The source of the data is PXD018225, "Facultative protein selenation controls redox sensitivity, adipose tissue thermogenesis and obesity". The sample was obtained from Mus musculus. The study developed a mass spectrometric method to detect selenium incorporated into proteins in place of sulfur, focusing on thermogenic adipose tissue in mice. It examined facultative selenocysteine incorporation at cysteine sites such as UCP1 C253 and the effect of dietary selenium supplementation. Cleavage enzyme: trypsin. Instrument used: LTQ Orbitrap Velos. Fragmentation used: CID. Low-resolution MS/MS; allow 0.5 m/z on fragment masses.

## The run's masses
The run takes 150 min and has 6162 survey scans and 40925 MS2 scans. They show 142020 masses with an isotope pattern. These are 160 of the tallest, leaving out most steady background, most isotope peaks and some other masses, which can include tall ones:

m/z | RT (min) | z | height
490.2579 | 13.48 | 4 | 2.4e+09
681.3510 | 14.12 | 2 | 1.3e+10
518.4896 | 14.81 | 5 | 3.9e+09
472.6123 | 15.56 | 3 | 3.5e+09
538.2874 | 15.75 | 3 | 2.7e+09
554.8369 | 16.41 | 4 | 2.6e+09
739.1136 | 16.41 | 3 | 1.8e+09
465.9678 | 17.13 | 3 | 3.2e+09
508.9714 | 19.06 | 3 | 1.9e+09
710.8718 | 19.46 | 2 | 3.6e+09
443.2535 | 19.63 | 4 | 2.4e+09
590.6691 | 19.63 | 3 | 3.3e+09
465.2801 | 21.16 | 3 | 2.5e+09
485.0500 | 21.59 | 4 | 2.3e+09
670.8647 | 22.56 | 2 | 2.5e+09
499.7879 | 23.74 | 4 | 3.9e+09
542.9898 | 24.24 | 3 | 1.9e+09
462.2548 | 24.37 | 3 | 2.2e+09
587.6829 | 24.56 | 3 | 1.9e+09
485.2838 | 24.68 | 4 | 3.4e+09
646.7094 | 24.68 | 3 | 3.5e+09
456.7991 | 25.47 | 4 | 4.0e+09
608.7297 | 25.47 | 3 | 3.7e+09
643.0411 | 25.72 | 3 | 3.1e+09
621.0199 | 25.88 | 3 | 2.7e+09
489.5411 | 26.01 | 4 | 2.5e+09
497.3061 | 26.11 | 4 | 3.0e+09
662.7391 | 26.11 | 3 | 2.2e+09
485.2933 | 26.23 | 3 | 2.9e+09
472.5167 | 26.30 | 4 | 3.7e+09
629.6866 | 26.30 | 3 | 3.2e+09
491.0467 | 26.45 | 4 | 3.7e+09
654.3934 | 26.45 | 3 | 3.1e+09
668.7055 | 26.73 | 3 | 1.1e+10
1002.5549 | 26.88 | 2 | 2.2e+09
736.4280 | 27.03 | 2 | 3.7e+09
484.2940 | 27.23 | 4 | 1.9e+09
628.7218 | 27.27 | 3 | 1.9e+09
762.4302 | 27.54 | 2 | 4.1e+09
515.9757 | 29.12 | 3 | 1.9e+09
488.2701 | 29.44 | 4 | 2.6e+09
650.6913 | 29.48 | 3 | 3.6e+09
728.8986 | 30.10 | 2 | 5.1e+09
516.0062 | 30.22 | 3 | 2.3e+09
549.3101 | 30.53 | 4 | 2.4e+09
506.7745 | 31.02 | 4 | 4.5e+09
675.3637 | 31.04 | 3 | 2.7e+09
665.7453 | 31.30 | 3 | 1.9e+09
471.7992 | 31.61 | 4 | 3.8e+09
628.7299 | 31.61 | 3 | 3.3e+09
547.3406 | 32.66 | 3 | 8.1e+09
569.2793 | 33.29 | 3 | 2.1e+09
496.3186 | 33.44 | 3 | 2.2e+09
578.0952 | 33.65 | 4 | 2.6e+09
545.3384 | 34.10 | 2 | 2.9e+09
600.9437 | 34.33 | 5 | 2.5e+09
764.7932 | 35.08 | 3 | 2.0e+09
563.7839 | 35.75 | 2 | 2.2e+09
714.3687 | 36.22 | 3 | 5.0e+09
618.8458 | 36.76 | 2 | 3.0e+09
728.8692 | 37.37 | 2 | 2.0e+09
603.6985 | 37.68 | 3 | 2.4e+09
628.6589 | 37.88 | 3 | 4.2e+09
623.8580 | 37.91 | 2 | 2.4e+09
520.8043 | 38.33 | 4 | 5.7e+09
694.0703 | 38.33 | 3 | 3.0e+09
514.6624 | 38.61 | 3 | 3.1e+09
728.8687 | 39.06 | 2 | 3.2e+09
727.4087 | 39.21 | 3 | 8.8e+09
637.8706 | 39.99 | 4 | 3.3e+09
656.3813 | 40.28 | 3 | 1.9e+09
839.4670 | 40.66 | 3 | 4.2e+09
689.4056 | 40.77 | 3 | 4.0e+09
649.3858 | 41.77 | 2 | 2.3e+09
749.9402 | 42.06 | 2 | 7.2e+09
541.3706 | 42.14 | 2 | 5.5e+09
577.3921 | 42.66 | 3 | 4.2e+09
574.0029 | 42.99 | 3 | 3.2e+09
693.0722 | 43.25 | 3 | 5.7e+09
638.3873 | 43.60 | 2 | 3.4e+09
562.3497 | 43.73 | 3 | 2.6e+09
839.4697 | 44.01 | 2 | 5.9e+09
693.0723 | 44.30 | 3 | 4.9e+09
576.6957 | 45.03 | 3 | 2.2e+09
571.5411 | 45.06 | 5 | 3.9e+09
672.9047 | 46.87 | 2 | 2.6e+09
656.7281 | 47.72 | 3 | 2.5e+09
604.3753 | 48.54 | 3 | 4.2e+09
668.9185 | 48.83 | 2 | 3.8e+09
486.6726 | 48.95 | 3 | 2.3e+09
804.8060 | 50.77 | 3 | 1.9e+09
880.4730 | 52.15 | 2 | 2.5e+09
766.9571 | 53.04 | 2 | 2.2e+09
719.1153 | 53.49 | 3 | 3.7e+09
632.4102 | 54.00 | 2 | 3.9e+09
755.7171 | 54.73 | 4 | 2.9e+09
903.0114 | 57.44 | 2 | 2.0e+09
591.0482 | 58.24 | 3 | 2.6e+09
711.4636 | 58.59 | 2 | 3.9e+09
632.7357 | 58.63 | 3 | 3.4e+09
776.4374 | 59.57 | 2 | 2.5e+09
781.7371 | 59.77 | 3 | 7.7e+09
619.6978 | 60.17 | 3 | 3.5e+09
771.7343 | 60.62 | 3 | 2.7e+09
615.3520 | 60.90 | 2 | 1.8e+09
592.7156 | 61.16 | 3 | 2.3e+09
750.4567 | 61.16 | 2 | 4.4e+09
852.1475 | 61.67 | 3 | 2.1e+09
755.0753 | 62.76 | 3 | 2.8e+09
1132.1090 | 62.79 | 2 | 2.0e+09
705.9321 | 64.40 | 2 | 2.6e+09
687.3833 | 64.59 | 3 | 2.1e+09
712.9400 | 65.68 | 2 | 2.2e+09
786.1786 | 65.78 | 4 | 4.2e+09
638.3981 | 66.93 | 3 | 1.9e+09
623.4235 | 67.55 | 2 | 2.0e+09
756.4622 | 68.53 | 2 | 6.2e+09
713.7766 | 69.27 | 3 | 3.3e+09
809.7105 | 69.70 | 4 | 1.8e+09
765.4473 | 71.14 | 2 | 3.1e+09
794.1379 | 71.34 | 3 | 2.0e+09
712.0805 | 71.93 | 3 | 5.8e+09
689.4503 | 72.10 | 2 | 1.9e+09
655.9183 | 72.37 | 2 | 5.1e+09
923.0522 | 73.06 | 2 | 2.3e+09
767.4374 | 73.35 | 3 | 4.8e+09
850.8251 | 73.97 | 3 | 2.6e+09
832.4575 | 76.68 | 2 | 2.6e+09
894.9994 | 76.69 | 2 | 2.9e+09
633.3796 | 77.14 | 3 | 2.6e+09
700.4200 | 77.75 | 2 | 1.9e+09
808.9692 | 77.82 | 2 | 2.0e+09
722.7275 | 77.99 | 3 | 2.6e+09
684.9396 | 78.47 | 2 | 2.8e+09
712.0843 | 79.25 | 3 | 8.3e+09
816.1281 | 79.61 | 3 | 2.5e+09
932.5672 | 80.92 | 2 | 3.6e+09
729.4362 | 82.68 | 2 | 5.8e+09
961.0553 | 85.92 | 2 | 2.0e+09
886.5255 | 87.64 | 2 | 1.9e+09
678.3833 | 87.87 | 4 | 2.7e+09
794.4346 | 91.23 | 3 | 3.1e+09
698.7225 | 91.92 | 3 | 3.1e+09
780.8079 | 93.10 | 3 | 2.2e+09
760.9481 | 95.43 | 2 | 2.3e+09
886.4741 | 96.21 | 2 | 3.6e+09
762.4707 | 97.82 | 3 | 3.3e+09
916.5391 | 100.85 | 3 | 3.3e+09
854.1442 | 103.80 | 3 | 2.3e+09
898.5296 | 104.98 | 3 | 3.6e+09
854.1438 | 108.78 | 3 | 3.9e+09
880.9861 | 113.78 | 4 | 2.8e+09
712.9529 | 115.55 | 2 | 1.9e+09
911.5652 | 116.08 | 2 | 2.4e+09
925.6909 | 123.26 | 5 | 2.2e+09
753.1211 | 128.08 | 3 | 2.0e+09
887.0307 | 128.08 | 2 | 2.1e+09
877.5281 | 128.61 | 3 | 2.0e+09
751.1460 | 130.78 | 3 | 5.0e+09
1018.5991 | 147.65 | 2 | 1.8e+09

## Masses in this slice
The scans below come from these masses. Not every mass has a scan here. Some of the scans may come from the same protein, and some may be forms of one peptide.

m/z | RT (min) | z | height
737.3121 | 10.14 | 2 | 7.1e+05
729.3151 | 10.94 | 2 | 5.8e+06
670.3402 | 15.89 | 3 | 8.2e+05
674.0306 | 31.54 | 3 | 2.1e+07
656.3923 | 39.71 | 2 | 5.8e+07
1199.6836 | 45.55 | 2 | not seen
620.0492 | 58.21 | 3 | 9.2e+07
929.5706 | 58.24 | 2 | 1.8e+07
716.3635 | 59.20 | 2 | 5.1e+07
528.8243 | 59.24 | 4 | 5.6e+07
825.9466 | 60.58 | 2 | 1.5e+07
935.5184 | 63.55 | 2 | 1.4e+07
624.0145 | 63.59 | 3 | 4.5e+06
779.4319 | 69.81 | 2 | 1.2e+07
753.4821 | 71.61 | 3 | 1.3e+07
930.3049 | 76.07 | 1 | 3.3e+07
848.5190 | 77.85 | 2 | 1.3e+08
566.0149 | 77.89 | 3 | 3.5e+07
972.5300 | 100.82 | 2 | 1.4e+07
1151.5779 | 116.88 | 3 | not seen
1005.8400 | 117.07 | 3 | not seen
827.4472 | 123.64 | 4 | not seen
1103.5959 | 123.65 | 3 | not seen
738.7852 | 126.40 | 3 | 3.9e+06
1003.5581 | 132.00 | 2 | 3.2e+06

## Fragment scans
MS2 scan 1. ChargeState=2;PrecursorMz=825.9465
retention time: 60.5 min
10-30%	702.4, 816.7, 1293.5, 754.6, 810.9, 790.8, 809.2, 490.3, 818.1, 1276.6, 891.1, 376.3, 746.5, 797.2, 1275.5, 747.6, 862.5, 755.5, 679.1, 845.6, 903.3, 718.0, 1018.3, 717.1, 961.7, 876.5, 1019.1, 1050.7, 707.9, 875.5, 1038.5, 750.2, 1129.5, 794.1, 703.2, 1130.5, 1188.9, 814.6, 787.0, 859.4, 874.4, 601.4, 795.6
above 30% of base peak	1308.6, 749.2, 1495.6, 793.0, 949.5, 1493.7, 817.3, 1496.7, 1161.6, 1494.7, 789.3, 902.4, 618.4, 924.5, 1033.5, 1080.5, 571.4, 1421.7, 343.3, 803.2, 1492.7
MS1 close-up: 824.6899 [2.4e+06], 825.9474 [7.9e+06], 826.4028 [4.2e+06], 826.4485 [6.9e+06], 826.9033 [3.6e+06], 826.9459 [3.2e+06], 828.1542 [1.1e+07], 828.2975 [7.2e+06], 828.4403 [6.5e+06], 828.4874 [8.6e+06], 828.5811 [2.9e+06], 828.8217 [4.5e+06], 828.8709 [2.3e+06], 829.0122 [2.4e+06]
Match: (tmt)-LC(nem)MSLMQNK(tmt)
Estimated confidence: very strong
Protein: 26S proteasome non-ATPase regulatory subunit 1 (Psmd1, Q3TXS7)
Explained peaks: {"376.3": "y1", "490.3": "y2", "618.4": "y3", "749.2": "y4", "862.5": "y5", "949.5": "y6", "1080.5": "y7", "1308.6": "y8", "343.3": "b1", "571.4": "b2", "702.4": "b3", "789.3": "b4", "902.4": "b5", "1033.5": "b6", "1161.6": "b7", "1275.5": "b8", "601.4": "y3-NH3", "874.4": "a5", "817.3": "parent-H2O²⁺", "703.2": "b3+i", "750.2": "y4+i", "903.3": "b5+i"}

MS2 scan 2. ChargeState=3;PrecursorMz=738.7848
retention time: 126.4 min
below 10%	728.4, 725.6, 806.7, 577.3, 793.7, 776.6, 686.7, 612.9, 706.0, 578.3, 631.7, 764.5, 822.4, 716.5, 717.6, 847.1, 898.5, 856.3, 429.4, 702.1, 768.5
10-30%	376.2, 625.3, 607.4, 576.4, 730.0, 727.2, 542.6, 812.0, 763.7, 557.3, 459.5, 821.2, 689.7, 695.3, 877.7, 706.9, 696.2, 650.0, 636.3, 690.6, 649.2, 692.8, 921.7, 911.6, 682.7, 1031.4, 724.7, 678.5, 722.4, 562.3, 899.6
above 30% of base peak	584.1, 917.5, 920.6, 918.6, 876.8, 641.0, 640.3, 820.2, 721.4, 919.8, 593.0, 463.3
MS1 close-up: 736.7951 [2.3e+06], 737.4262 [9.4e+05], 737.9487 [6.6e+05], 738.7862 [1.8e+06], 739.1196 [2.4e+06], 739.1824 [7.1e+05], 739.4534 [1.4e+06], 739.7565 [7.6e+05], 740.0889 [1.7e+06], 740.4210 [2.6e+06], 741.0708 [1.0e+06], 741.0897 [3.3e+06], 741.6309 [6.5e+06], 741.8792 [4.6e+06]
Match: (tmt)-LTEHFIITLPMLLSK(tmt)
Estimated confidence: very strong
Protein: Cohesin subunit SA-1 (Stag1, Q9D3E6)
Explained peaks: {"376.2": "y1", "463.3": "y2", "576.4": "y3", "917.5": "y6", "429.4": "b5²⁺", "593.0": "b8²⁺", "763.7": "b11²⁺", "820.2": "b12²⁺", "876.8": "b13²⁺", "899.6": "y6-H2O", "640.3": "b9-H2O²⁺", "577.3": "y3+i"}

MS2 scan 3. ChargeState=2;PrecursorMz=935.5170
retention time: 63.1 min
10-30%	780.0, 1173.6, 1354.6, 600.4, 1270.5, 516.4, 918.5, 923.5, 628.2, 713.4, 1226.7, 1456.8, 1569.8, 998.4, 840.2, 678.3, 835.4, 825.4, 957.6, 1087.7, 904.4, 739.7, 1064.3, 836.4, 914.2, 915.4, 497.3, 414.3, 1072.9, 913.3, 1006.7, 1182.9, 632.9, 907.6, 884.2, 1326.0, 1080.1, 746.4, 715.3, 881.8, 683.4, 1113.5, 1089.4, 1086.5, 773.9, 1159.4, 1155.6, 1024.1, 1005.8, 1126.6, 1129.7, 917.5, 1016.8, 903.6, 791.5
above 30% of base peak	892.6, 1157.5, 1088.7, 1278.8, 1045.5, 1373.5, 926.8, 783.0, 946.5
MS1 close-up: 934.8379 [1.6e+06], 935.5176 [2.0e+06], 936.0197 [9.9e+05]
Match: (tmt)-ALWLAENQAQPMLR
Estimated confidence: very strong
Protein: Protein scribble homolog (Scrib, Q80U72)
Explained peaks: {"516.4": "y4", "715.3": "y6", "957.6": "y8", "1086.5": "y9", "1157.5": "y10", "1270.5": "y11", "1456.8": "y12", "1569.8": "y13", "414.3": "b2", "600.4": "b3", "713.4": "b4", "913.3": "b6", "1155.6": "b8", "1226.7": "b9", "1354.6": "b10", "926.8": "parent-H2O²⁺"}

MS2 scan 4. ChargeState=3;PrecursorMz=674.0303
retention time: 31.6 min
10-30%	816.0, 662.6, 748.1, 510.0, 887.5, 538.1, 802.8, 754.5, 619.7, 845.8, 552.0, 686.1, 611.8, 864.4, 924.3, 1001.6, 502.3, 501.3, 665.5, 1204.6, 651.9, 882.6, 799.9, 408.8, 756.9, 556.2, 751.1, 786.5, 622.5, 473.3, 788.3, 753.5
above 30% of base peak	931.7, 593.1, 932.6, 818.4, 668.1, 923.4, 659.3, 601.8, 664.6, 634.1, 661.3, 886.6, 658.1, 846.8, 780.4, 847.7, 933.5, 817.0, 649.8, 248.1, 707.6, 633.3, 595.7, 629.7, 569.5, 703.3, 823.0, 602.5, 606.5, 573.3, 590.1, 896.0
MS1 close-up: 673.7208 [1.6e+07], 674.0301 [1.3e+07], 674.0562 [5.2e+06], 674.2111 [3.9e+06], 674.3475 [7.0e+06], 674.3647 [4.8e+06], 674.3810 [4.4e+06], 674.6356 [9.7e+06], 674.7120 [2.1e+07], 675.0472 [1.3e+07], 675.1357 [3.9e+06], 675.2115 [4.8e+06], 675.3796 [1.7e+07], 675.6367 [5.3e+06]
Match: (tmt)-TQMLDQEELLASTRR
Estimated confidence: very strong
Protein: Kinesin-1 heavy chain (Kif5b, Q61768)
Explained peaks: {"408.8": "y7²⁺", "473.3": "y8²⁺", "601.8": "y10²⁺", "818.4": "b5", "1204.6": "b8", "923.4": "b14²⁺", "501.3": "y4-H2O", "502.3": "y4-NH3", "538.1": "y9²⁺ or b7²⁺", "590.1": "y5 or b3", "659.3": "y11²⁺ or b9²⁺", "703.3": "y6 or b4", "845.8": "y14²⁺ or b13²⁺", "668.1": "parent-H2O³⁺"}

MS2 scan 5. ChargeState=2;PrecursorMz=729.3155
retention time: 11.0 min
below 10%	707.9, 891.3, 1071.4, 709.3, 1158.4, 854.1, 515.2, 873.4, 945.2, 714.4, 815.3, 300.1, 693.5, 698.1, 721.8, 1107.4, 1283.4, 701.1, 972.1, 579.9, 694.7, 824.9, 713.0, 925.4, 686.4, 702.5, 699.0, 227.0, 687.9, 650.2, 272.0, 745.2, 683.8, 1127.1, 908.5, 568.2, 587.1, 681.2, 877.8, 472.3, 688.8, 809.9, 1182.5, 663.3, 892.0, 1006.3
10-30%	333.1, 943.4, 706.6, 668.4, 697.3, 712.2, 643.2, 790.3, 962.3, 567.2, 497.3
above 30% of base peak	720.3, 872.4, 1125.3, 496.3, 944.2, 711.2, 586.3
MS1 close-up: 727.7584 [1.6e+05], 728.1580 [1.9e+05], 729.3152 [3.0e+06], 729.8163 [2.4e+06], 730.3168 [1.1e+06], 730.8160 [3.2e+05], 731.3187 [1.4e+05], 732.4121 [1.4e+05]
Match: C(nem)ASQSGMTAYGTR
Estimated confidence: very strong
Protein: Calponin-2 (Cnn2, Q08093)
Explained peaks: {"333.1": "y3", "496.3": "y4", "567.2": "y5", "668.4": "y6", "943.4": "y9", "472.3": "y9²⁺", "1071.4": "y10", "1158.4": "y11", "300.1": "b2", "515.2": "b4", "790.3": "b7", "891.3": "b8", "962.3": "b9", "1125.3": "b10", "1182.5": "b11", "1283.4": "b12", "650.2": "y6-H2O", "925.4": "y9-H2O", "944.2": "b9-H2O", "1107.4": "b10-H2O", "272.0": "a2", "720.3": "parent-H2O²⁺", "497.3": "y4+i", "568.2": "y5+i", "945.2": "b9-H2O+i"}

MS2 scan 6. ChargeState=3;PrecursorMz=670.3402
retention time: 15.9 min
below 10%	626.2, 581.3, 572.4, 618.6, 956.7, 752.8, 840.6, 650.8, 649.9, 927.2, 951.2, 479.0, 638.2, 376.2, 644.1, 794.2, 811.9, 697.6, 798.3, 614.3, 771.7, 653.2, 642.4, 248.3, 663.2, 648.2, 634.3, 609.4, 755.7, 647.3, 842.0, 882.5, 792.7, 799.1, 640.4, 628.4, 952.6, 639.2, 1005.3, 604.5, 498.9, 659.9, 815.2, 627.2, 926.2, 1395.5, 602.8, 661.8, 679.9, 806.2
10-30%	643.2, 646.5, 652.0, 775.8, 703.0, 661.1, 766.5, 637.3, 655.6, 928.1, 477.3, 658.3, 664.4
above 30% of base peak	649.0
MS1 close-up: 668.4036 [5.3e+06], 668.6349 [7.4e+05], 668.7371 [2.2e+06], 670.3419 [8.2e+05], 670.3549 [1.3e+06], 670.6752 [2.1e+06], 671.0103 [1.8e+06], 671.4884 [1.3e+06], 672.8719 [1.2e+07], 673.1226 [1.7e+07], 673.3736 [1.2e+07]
Match: (tmt)-VM(ox)SQNFTNC(nem)HTK(tmt)
Estimated confidence: strong
Protein: Ras GTPase-activating protein-binding protein 1 (G3bp1, P97855)
Explained peaks: {"376.2": "y1", "477.3": "y2", "614.3": "y3", "956.7": "y5", "602.8": "y7²⁺", "659.9": "y8²⁺", "840.6": "y11²⁺", "952.6": "b6", "1395.5": "b9", "664.4": "parent-H2O³⁺"}

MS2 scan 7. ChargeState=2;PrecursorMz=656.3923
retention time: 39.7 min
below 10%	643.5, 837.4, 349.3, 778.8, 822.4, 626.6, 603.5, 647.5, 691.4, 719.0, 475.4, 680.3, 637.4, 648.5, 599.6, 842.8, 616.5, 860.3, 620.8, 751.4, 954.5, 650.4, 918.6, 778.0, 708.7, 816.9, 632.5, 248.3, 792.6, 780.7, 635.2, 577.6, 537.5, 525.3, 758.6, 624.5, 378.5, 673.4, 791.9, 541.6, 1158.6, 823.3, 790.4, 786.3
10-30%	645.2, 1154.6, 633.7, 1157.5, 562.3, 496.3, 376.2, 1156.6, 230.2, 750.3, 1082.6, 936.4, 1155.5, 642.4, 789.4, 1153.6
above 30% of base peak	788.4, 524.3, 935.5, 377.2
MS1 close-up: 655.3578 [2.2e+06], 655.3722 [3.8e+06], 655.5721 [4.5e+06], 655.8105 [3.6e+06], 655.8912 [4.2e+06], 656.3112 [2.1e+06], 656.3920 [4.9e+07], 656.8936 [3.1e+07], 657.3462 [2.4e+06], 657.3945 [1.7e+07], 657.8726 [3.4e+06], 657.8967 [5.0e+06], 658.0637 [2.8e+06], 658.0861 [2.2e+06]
Match: (tmt)-FFPESVK(tmt)
Estimated confidence: very strong
Protein: von Willebrand factor A domain-containing protein 5A (Vwa5a, Q99KC8)
Explained peaks: {"376.2": "y1", "475.4": "y2", "562.3": "y3", "691.4": "y4", "788.4": "y5", "935.5": "y6", "377.2": "b1", "524.3": "b2", "750.3": "b4", "837.4": "b5", "673.4": "y4-H2O", "349.3": "a1", "496.3": "a2", "647.5": "parent-H2O²⁺", "525.3": "b2+i", "751.4": "b4+i", "789.4": "y5+i"}

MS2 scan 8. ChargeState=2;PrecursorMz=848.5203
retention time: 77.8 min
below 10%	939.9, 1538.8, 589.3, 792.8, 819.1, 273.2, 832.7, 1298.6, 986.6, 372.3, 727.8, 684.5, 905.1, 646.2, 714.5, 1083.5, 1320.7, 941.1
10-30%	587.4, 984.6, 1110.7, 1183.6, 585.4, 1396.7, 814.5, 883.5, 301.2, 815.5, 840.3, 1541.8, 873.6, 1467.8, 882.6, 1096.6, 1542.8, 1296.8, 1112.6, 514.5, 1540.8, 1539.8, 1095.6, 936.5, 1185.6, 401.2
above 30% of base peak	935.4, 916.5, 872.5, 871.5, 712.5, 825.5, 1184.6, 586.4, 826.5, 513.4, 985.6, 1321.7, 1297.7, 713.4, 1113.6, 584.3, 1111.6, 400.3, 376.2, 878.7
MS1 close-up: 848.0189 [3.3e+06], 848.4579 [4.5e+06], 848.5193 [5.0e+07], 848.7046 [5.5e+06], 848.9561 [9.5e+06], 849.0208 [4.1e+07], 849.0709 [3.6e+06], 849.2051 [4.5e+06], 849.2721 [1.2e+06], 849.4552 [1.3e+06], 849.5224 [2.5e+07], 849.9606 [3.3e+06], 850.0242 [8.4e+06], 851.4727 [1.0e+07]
Match: (tmt)-AVLAQLGC(nem)PIK(tmt)
Estimated confidence: very strong
Protein: NLR family member X1 (Nlrx1, Q3TL44)
Explained peaks: {"376.2": "y1", "586.4": "y3", "814.5": "y4", "871.5": "y5", "984.6": "y6", "1112.6": "y7", "1183.6": "y8", "1296.8": "y9", "301.2": "b1", "400.3": "b2", "513.4": "b3", "584.3": "b4", "712.5": "b5", "825.5": "b6", "882.6": "b7", "1110.7": "b8", "1320.7": "b10", "1095.6": "y7-NH3", "273.2": "a1", "372.3": "a2", "684.5": "a5", "401.2": "b2+i", "514.5": "b3+i"}

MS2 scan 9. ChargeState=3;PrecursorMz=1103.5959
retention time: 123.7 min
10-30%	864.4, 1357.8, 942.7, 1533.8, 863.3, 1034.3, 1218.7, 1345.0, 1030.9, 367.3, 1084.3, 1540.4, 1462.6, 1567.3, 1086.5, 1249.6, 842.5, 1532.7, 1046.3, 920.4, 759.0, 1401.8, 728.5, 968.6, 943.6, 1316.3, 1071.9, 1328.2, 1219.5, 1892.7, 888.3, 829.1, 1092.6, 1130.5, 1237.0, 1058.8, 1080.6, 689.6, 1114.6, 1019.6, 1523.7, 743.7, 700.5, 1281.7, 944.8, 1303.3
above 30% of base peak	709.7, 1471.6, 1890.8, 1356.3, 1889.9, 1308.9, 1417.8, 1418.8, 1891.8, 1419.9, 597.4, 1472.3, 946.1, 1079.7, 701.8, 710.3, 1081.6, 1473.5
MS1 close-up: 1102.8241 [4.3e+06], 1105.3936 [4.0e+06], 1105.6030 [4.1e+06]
Match: (tmt)-HPLDEVN(deam)LASC(nem)QLDPAGLHTLMPVLLR via the M+1 peak
Estimated confidence: weak
Runners-up: (tmt)-HPLDEVNLASC(nem)QLDPAGLHTLMPVLLR via the M+2 peak [very weak]; (tmt)-HPLDEVNLASC(nem)Q(deam)LDPAGLHTLMPVLLR via the M+1 peak [very weak]
Protein: NLR family member X1 (Nlrx1, Q3TL44)
Explained peaks (best match): {"597.4": "y5", "728.5": "y6", "942.7": "y8", "1079.7": "y9", "1249.6": "y11", "1417.8": "y13", "709.7": "y13²⁺", "1532.7": "y14", "1308.9": "y23²⁺", "1471.6": "y26²⁺", "367.3": "b1", "920.4": "b6", "1890.8": "b14", "946.1": "b14²⁺", "1058.8": "b17²⁺", "1356.3": "b22²⁺", "1567.3": "b26²⁺", "710.3": "y6-H2O", "700.5": "y13-H2O²⁺", "1130.5": "b8-H2O", "1281.7": "b21-H2O²⁺", "943.6": "y8+i", "1418.8": "y13+i", "1891.8": "b14+i"}

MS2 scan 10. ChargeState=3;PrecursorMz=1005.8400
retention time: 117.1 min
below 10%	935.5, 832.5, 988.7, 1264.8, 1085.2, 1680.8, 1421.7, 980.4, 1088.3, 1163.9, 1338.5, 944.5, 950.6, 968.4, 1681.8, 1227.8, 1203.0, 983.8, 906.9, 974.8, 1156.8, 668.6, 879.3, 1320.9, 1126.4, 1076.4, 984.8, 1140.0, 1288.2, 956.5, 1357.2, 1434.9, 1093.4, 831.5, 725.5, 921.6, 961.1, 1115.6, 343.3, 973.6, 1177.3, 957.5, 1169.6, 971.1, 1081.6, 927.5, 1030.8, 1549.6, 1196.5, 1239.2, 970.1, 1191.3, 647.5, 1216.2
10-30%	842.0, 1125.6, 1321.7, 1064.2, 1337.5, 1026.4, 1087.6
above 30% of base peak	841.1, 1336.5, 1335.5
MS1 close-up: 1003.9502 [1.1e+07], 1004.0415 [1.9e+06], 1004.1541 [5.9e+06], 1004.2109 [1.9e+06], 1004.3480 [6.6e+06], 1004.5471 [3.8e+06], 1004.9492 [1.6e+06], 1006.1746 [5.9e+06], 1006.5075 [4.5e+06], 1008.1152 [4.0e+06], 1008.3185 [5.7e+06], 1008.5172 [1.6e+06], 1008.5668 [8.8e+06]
Match: (tmt)-LPPLNSETGGNSANVPDLMDEFIAER
Estimated confidence: strong
Protein: Ral GTPase-activating protein subunit alpha-1 (Ralgapa1, Q6GYP7)
Explained peaks: {"879.3": "y7", "1335.5": "y11", "343.3": "b1", "980.4": "b7", "1081.6": "b8", "1680.8": "b15", "841.1": "b15²⁺", "1681.8": "b15+i"}

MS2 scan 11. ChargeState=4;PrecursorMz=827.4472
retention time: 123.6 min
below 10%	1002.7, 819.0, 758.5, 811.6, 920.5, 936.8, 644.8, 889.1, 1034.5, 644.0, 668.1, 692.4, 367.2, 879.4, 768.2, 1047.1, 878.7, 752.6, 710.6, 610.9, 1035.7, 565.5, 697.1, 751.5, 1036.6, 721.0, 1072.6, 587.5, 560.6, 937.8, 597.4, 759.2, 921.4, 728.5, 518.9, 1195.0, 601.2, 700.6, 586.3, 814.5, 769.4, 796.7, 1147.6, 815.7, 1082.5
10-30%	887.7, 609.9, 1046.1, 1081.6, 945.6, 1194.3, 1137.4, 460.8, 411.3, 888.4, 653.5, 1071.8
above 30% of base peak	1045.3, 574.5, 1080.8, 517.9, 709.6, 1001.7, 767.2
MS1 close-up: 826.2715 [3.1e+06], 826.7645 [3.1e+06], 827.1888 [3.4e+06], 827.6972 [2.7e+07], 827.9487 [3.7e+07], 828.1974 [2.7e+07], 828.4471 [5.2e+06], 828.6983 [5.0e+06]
Match: (tmt)-HPLDEVNLASC(nem)QLDPAGLHTLMPVLLR
Estimated confidence: very strong
Protein: NLR family member X1 (Nlrx1, Q3TL44)
Explained peaks: {"597.4": "y5", "728.5": "y6", "709.6": "y13²⁺", "767.2": "y14²⁺", "887.7": "y16²⁺", "1001.7": "y17²⁺", "1045.3": "y18²⁺", "1080.8": "y19²⁺", "1137.4": "y20²⁺", "1194.3": "y21²⁺", "367.2": "b1", "692.4": "b4", "411.3": "b5²⁺", "920.5": "b6", "460.8": "b6²⁺", "1034.5": "b7", "517.9": "b7²⁺", "1147.6": "b8", "574.5": "b8²⁺", "609.9": "b9²⁺", "653.5": "b10²⁺", "888.4": "b13²⁺", "945.6": "b14²⁺", "1071.8": "y19-H2O²⁺", "921.4": "b6+i", "1035.7": "b7+i"}

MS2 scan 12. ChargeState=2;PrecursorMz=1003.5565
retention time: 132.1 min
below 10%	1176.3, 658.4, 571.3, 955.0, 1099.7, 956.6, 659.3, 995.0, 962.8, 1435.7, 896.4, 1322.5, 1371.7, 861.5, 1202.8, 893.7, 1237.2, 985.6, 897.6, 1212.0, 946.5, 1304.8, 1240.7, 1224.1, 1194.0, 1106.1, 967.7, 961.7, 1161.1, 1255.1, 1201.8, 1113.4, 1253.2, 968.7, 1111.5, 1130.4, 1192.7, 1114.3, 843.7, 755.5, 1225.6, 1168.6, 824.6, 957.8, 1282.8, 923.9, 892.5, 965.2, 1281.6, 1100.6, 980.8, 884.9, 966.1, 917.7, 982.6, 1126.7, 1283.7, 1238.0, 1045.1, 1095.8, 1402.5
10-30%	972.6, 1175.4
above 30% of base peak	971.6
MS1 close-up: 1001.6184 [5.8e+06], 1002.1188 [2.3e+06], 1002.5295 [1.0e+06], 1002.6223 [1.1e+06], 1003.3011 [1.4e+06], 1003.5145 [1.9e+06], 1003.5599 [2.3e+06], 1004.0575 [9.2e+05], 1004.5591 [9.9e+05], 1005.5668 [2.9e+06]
Match: (tmt)-ILDIANMLGLSNTVM(ox)R
Estimated confidence: strong
Runners-up: (tmt)-ILDIANM(ox)LGLSNTVMR [very weak]
Protein: Golgi SNAP receptor complex member 2 (Gosr2, O35166)
Explained peaks (best match): {"1435.7": "y13", "571.3": "b3", "755.5": "b5", "982.6": "b7-H2O"}

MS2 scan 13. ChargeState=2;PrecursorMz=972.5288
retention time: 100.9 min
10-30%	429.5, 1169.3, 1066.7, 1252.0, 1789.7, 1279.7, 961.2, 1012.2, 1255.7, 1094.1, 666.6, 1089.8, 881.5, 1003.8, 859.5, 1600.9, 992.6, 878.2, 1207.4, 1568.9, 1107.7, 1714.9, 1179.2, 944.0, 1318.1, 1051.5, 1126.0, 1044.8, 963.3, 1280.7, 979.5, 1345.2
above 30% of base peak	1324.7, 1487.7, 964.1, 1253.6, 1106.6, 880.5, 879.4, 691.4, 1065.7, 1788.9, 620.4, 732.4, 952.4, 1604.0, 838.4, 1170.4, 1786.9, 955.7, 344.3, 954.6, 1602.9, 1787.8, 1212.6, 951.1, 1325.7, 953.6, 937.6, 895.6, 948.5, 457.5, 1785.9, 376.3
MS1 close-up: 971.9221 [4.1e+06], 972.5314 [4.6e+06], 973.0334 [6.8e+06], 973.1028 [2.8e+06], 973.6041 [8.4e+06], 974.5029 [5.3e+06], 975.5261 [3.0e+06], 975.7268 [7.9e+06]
Match: (tmt)-NLYAFNLFC(nem)QK(tmt)
Estimated confidence: very strong
Protein: Vam6/Vps39-like protein (Vps39, Q8R5L3)
Explained peaks: {"376.3": "y1", "732.4": "y3", "879.4": "y4", "992.6": "y5", "1106.6": "y6", "1253.6": "y7", "1324.7": "y8", "1487.7": "y9", "1600.9": "y10", "620.4": "b3", "691.4": "b4", "838.4": "b5", "952.4": "b6", "1065.7": "b7", "1212.6": "b8", "1568.9": "b10", "963.3": "parent-H2O²⁺", "1066.7": "b7+i", "1107.7": "y6+i", "1325.7": "y8+i"}

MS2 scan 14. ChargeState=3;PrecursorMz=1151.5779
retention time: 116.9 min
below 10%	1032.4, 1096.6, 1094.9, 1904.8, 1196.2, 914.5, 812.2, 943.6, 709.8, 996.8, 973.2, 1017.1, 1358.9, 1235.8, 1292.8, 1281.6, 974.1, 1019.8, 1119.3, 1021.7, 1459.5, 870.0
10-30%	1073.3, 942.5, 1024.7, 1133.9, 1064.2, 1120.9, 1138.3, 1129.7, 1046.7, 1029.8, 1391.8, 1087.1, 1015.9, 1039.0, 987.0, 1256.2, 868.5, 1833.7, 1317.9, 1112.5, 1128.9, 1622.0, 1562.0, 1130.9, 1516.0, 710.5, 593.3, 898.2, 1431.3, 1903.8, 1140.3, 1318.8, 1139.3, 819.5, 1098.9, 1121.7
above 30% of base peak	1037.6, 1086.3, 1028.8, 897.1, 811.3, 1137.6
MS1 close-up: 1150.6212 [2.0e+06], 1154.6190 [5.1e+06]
Match: (tmt)-TPSQEGLPLEHMAGDQC(nem)IQEDLLGLTFR
Estimated confidence: strong
Protein: tRNA (uracil-5-)-methyltransferase homolog A (Trmt2a, Q8BNV1)
Explained peaks: {"593.3": "y5", "819.5": "y7", "1903.8": "y16", "1086.3": "y18²⁺", "1256.2": "y21²⁺", "1562.0": "y27²⁺", "942.5": "b7", "1281.6": "b10", "897.1": "b15²⁺", "1317.9": "b21²⁺", "1459.5": "b24²⁺", "1516.0": "b25²⁺", "870.0": "y22-NH3³⁺", "914.5": "a7", "811.3": "b13²⁺ or b6-H2O", "943.6": "b7+i", "1904.8": "y16+i"}

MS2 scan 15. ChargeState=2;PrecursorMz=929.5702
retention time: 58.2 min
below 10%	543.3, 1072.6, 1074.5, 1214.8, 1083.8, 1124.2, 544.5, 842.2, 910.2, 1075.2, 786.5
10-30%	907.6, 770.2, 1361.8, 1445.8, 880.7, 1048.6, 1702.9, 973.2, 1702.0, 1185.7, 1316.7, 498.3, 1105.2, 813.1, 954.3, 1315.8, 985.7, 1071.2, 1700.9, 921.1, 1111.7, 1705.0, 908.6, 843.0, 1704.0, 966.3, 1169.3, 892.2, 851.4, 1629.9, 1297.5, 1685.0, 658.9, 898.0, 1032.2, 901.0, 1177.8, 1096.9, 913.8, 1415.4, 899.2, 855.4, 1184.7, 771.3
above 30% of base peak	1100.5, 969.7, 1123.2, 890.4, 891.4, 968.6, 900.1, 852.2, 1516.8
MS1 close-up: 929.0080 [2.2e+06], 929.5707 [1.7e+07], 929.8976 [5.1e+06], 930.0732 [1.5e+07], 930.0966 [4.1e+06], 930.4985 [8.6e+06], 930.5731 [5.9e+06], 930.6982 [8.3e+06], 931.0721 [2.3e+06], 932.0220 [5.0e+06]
Match: (tmt)-IAEMTDIK(tmt)PILR
Estimated confidence: very strong
Protein: Presequence protease, mitochondrial (Pitrm1, Q8K411)
Explained peaks: {"498.3": "y4", "855.4": "y5", "968.6": "y6", "1083.8": "y7", "1184.7": "y8", "1315.8": "y9", "543.3": "b3", "890.4": "b6"}

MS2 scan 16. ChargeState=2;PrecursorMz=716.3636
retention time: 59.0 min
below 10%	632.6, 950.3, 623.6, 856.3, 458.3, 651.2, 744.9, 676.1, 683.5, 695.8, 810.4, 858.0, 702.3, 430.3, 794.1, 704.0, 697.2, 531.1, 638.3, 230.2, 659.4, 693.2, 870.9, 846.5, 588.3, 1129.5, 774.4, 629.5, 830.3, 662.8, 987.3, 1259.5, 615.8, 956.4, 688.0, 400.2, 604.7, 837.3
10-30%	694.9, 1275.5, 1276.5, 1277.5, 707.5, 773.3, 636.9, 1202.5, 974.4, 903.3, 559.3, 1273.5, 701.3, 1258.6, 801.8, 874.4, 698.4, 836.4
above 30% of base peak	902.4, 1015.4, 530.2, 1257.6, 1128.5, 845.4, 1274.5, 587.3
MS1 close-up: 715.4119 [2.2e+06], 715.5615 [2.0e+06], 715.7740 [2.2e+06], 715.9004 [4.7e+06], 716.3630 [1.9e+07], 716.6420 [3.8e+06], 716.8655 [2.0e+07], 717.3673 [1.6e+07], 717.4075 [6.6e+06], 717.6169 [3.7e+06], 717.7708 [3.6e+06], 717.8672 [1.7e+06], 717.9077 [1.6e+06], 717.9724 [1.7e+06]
Match: (tmt)-C(nem)EWELLER
Estimated confidence: very strong
Protein: von Willebrand factor A domain-containing protein 5A (Vwa5a, Q99KC8)
Explained peaks: {"530.2": "y4", "659.4": "y5", "845.4": "y6", "974.4": "y7", "458.3": "b1", "587.3": "b2", "773.3": "b3", "902.4": "b4", "1015.4": "b5", "1128.5": "b6", "1257.6": "b7", "400.2": "y3-NH3", "956.4": "y7-H2O", "430.3": "a1", "559.3": "a2", "707.5": "parent-H2O²⁺", "531.1": "y4+i", "588.3": "b2+i", "774.4": "b3+i", "846.5": "y6+i", "903.3": "b4+i", "1129.5": "b6+i", "1258.6": "b7+i"}

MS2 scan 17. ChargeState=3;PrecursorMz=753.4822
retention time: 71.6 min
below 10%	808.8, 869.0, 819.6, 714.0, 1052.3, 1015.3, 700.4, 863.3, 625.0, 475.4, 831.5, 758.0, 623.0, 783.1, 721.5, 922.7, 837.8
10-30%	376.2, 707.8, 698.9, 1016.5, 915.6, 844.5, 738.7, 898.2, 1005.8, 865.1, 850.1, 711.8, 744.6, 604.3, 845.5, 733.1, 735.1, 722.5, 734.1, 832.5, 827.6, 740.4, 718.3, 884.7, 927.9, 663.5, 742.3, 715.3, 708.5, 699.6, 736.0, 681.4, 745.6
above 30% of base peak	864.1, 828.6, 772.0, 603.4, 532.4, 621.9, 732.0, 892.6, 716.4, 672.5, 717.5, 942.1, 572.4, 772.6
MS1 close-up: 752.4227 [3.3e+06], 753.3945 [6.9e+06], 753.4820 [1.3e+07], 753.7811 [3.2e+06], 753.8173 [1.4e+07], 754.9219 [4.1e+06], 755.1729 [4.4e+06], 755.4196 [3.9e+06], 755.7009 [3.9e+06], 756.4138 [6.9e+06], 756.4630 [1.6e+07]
Match: (tmt)-K(tmt)LPFQAVTAQLAGVK(tmt)
Estimated confidence: very strong
Protein: Tudor domain-containing protein 7 (Tdrd7, Q8K1H1)
Explained peaks: {"376.2": "y1", "475.4": "y2", "532.4": "y3", "603.4": "y4", "716.4": "y5", "844.5": "y6", "915.6": "y7", "1016.5": "y8", "572.4": "b6²⁺", "621.9": "b7²⁺", "772.0": "b10²⁺", "828.6": "b11²⁺", "864.1": "b12²⁺", "892.6": "b13²⁺", "942.1": "b14²⁺", "663.5": "b8-H2O²⁺", "672.5": "a2 or b8²⁺", "604.3": "y4+i"}

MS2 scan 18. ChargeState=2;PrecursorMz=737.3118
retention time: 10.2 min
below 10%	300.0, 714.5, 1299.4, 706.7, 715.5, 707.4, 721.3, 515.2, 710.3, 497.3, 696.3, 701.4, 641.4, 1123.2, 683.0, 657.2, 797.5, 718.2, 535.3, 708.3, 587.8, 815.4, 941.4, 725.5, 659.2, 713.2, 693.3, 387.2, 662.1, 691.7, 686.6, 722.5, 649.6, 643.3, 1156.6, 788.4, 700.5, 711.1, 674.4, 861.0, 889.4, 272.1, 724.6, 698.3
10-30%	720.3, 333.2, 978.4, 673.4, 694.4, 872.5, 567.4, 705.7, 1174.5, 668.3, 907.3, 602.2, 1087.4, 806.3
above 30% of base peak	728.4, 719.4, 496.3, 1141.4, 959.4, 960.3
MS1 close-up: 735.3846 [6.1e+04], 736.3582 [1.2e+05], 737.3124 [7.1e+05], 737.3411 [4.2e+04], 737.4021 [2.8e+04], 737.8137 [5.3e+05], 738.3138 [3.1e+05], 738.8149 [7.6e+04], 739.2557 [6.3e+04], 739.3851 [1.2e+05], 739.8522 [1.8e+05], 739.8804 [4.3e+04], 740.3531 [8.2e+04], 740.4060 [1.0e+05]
Relative to scan 5, the neutral mass is about 15.99 Da heavier. Recurring here: that scan's b2, b4, y3, y4, y5 and y6. Shifted by that mass: that scan's b7 to 806.3, b8 to 907.3, b9 to 978.4, b10 to 1141.4, b12 to 1299.4.
Match: C(nem)ASQSGM(ox)TAYGTR
Estimated confidence: very strong
Protein: Calponin-2 (Cnn2, Q08093)
Explained peaks: {"333.2": "y3", "496.3": "y4", "567.4": "y5", "668.3": "y6", "815.4": "y7", "872.5": "y8", "959.4": "y9", "1087.4": "y10", "1174.5": "y11", "587.8": "y11²⁺", "300.0": "b2", "387.2": "b3", "515.2": "b4", "602.2": "b5", "659.2": "b6", "806.3": "b7", "907.3": "b8", "978.4": "b9", "1141.4": "b10", "1299.4": "b12", "941.4": "y9-H2O", "1156.6": "y11-H2O", "641.4": "b6-H2O", "788.4": "b7-H2O", "889.4": "b8-H2O", "272.1": "a2", "728.4": "parent-H2O²⁺"}

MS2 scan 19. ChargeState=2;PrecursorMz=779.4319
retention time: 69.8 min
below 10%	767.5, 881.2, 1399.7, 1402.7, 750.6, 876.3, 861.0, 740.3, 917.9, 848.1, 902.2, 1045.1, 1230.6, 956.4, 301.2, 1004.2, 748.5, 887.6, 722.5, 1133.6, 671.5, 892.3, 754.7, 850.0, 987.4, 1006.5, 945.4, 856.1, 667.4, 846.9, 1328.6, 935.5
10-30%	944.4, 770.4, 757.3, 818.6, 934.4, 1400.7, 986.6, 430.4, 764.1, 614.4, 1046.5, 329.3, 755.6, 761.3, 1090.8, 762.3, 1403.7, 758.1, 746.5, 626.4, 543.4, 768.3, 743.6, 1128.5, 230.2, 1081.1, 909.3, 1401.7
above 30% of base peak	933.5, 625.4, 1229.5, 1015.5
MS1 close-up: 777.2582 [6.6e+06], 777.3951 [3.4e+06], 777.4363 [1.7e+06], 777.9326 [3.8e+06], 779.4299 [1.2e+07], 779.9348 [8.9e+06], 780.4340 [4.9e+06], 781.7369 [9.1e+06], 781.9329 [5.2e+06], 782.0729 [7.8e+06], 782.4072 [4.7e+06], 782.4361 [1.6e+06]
Match: (tmt)-VTIAGFDLSSYR
Estimated confidence: very strong
Protein: Protein-tyrosine sulfotransferase 2 (Tpst2, O88856)
Explained peaks: {"625.4": "y5", "740.3": "y6", "887.6": "y7", "944.4": "y8", "1015.5": "y9", "1128.5": "y10", "1229.5": "y11", "329.3": "b1", "430.4": "b2", "543.4": "b3", "614.4": "b4", "671.5": "b5", "818.6": "b6", "933.5": "b7", "1046.5": "b8", "1133.6": "b9", "722.5": "y6-H2O", "301.2": "a1", "770.4": "parent-H2O²⁺", "626.4": "y5+i", "934.4": "b7+i", "945.4": "y8+i", "1230.6": "y11+i"}

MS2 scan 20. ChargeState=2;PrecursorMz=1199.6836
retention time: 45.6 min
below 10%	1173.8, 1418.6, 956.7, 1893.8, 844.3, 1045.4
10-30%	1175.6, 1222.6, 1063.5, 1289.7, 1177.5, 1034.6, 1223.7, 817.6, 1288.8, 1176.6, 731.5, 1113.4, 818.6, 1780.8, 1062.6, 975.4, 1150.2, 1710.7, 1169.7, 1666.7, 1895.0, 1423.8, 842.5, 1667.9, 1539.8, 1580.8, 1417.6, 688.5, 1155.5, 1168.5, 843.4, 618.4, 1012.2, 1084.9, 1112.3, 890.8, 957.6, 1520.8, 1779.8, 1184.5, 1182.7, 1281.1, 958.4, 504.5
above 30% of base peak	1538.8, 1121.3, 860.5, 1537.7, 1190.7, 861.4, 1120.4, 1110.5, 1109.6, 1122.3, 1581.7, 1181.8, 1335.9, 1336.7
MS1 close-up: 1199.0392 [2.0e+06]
Match: (tmt)-TK(tmt)EYELLSDELNQK(tmt) via the M+1 peak
Estimated confidence: very strong
Protein: Kinesin-1 heavy chain (Kif5b, Q61768)
Explained peaks: {"618.4": "y3", "731.5": "y4", "860.5": "y5", "1062.6": "y7", "1175.6": "y8", "1288.8": "y9", "1580.8": "y11", "1034.6": "y13²⁺", "688.5": "b2", "817.6": "b3", "1109.6": "b5", "1222.6": "b6", "1335.9": "b7", "842.5": "y5-H2O", "957.6": "y6-H2O", "1045.4": "y7-NH3", "1520.8": "b9-NH3", "861.4": "y5+i", "1176.6": "y8+i", "1223.7": "b6+i", "1336.7": "b7+i"}

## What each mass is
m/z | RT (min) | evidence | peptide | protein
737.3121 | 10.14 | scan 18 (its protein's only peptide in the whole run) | C(nem)ASQSGM(ox)TAYGTR | Cnn2 (rests on one peptide)
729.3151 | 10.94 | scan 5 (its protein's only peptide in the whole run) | C(nem)ASQSGMTAYGTR | Cnn2 (rests on one peptide)
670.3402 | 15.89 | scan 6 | (tmt)-VM(ox)SQNFTNC(nem)HTK(tmt) | G3bp1
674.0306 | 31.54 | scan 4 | (tmt)-TQMLDQEELLASTRR | Kif5b
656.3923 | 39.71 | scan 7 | (tmt)-FFPESVK(tmt) | Vwa5a
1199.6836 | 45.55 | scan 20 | (tmt)-TK(tmt)EYELLSDELNQK(tmt) via the M+1 peak | Kif5b
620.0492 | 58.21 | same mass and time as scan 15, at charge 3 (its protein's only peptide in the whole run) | (tmt)-IAEMTDIK(tmt)PILR | Pitrm1 (rests on one peptide)
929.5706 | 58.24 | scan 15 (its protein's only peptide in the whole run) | (tmt)-IAEMTDIK(tmt)PILR | Pitrm1 (rests on one peptide)
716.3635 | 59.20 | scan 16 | (tmt)-C(nem)EWELLER | Vwa5a
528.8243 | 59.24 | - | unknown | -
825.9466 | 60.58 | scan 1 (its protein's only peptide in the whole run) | (tmt)-LC(nem)MSLMQNK(tmt) | Psmd1 (rests on one peptide)
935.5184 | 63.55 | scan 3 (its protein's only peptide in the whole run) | (tmt)-ALWLAENQAQPMLR | Scrib (rests on one peptide)
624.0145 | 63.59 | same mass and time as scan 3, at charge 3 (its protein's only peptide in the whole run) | (tmt)-ALWLAENQAQPMLR | Scrib (rests on one peptide)
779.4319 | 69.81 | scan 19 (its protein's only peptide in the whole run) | (tmt)-VTIAGFDLSSYR | Tpst2 (rests on one peptide)
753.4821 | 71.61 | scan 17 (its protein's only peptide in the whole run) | (tmt)-K(tmt)LPFQAVTAQLAGVK(tmt) | Tdrd7 (rests on one peptide)
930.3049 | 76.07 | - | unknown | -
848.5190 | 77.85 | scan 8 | (tmt)-AVLAQLGC(nem)PIK(tmt) | Nlrx1
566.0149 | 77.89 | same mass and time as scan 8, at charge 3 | (tmt)-AVLAQLGC(nem)PIK(tmt) | Nlrx1
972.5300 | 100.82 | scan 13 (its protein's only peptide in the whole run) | (tmt)-NLYAFNLFC(nem)QK(tmt) | Vps39 (rests on one peptide)
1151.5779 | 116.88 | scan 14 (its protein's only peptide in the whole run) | (tmt)-TPSQEGLPLEHMAGDQC(nem)IQEDLLGLTFR | Trmt2a (rests on one peptide)
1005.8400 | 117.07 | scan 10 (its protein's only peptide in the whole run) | (tmt)-LPPLNSETGGNSANVPDLMDEFIAER | Ralgapa1 (rests on one peptide)
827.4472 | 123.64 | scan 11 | (tmt)-HPLDEVNLASC(nem)QLDPAGLHTLMPVLLR | Nlrx1
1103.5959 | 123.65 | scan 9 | (tmt)-HPLDEVN(deam)LASC(nem)QLDPAGLHTLMPVLLR via the M+1 peak (uncertain) | Nlrx1
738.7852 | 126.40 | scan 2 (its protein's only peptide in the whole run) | (tmt)-LTEHFIITLPMLLSK(tmt) | Stag1 (rests on one peptide)
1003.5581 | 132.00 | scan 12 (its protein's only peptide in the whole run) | (tmt)-ILDIANMLGLSNTVM(ox)R (site uncertain) | Gosr2 (rests on one peptide)

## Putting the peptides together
- Scans 4 and 20: 2 peptides of Kinesin-1 heavy chain (Kif5b, Q61768). These scans cover residues 451-465 and 513-526 of its 963 residues.
- Scans 7 and 16: 2 peptides of von Willebrand factor A domain-containing protein 5A (Vwa5a, Q99KC8). These scans cover residues 338-344 and 750-757 of its 793 residues.
- Scans 8, 9 and 11: 2 peptides of NLR family member X1 (Nlrx1, Q3TL44). These scans cover residues 637-647 and 725-751 of its 975 residues.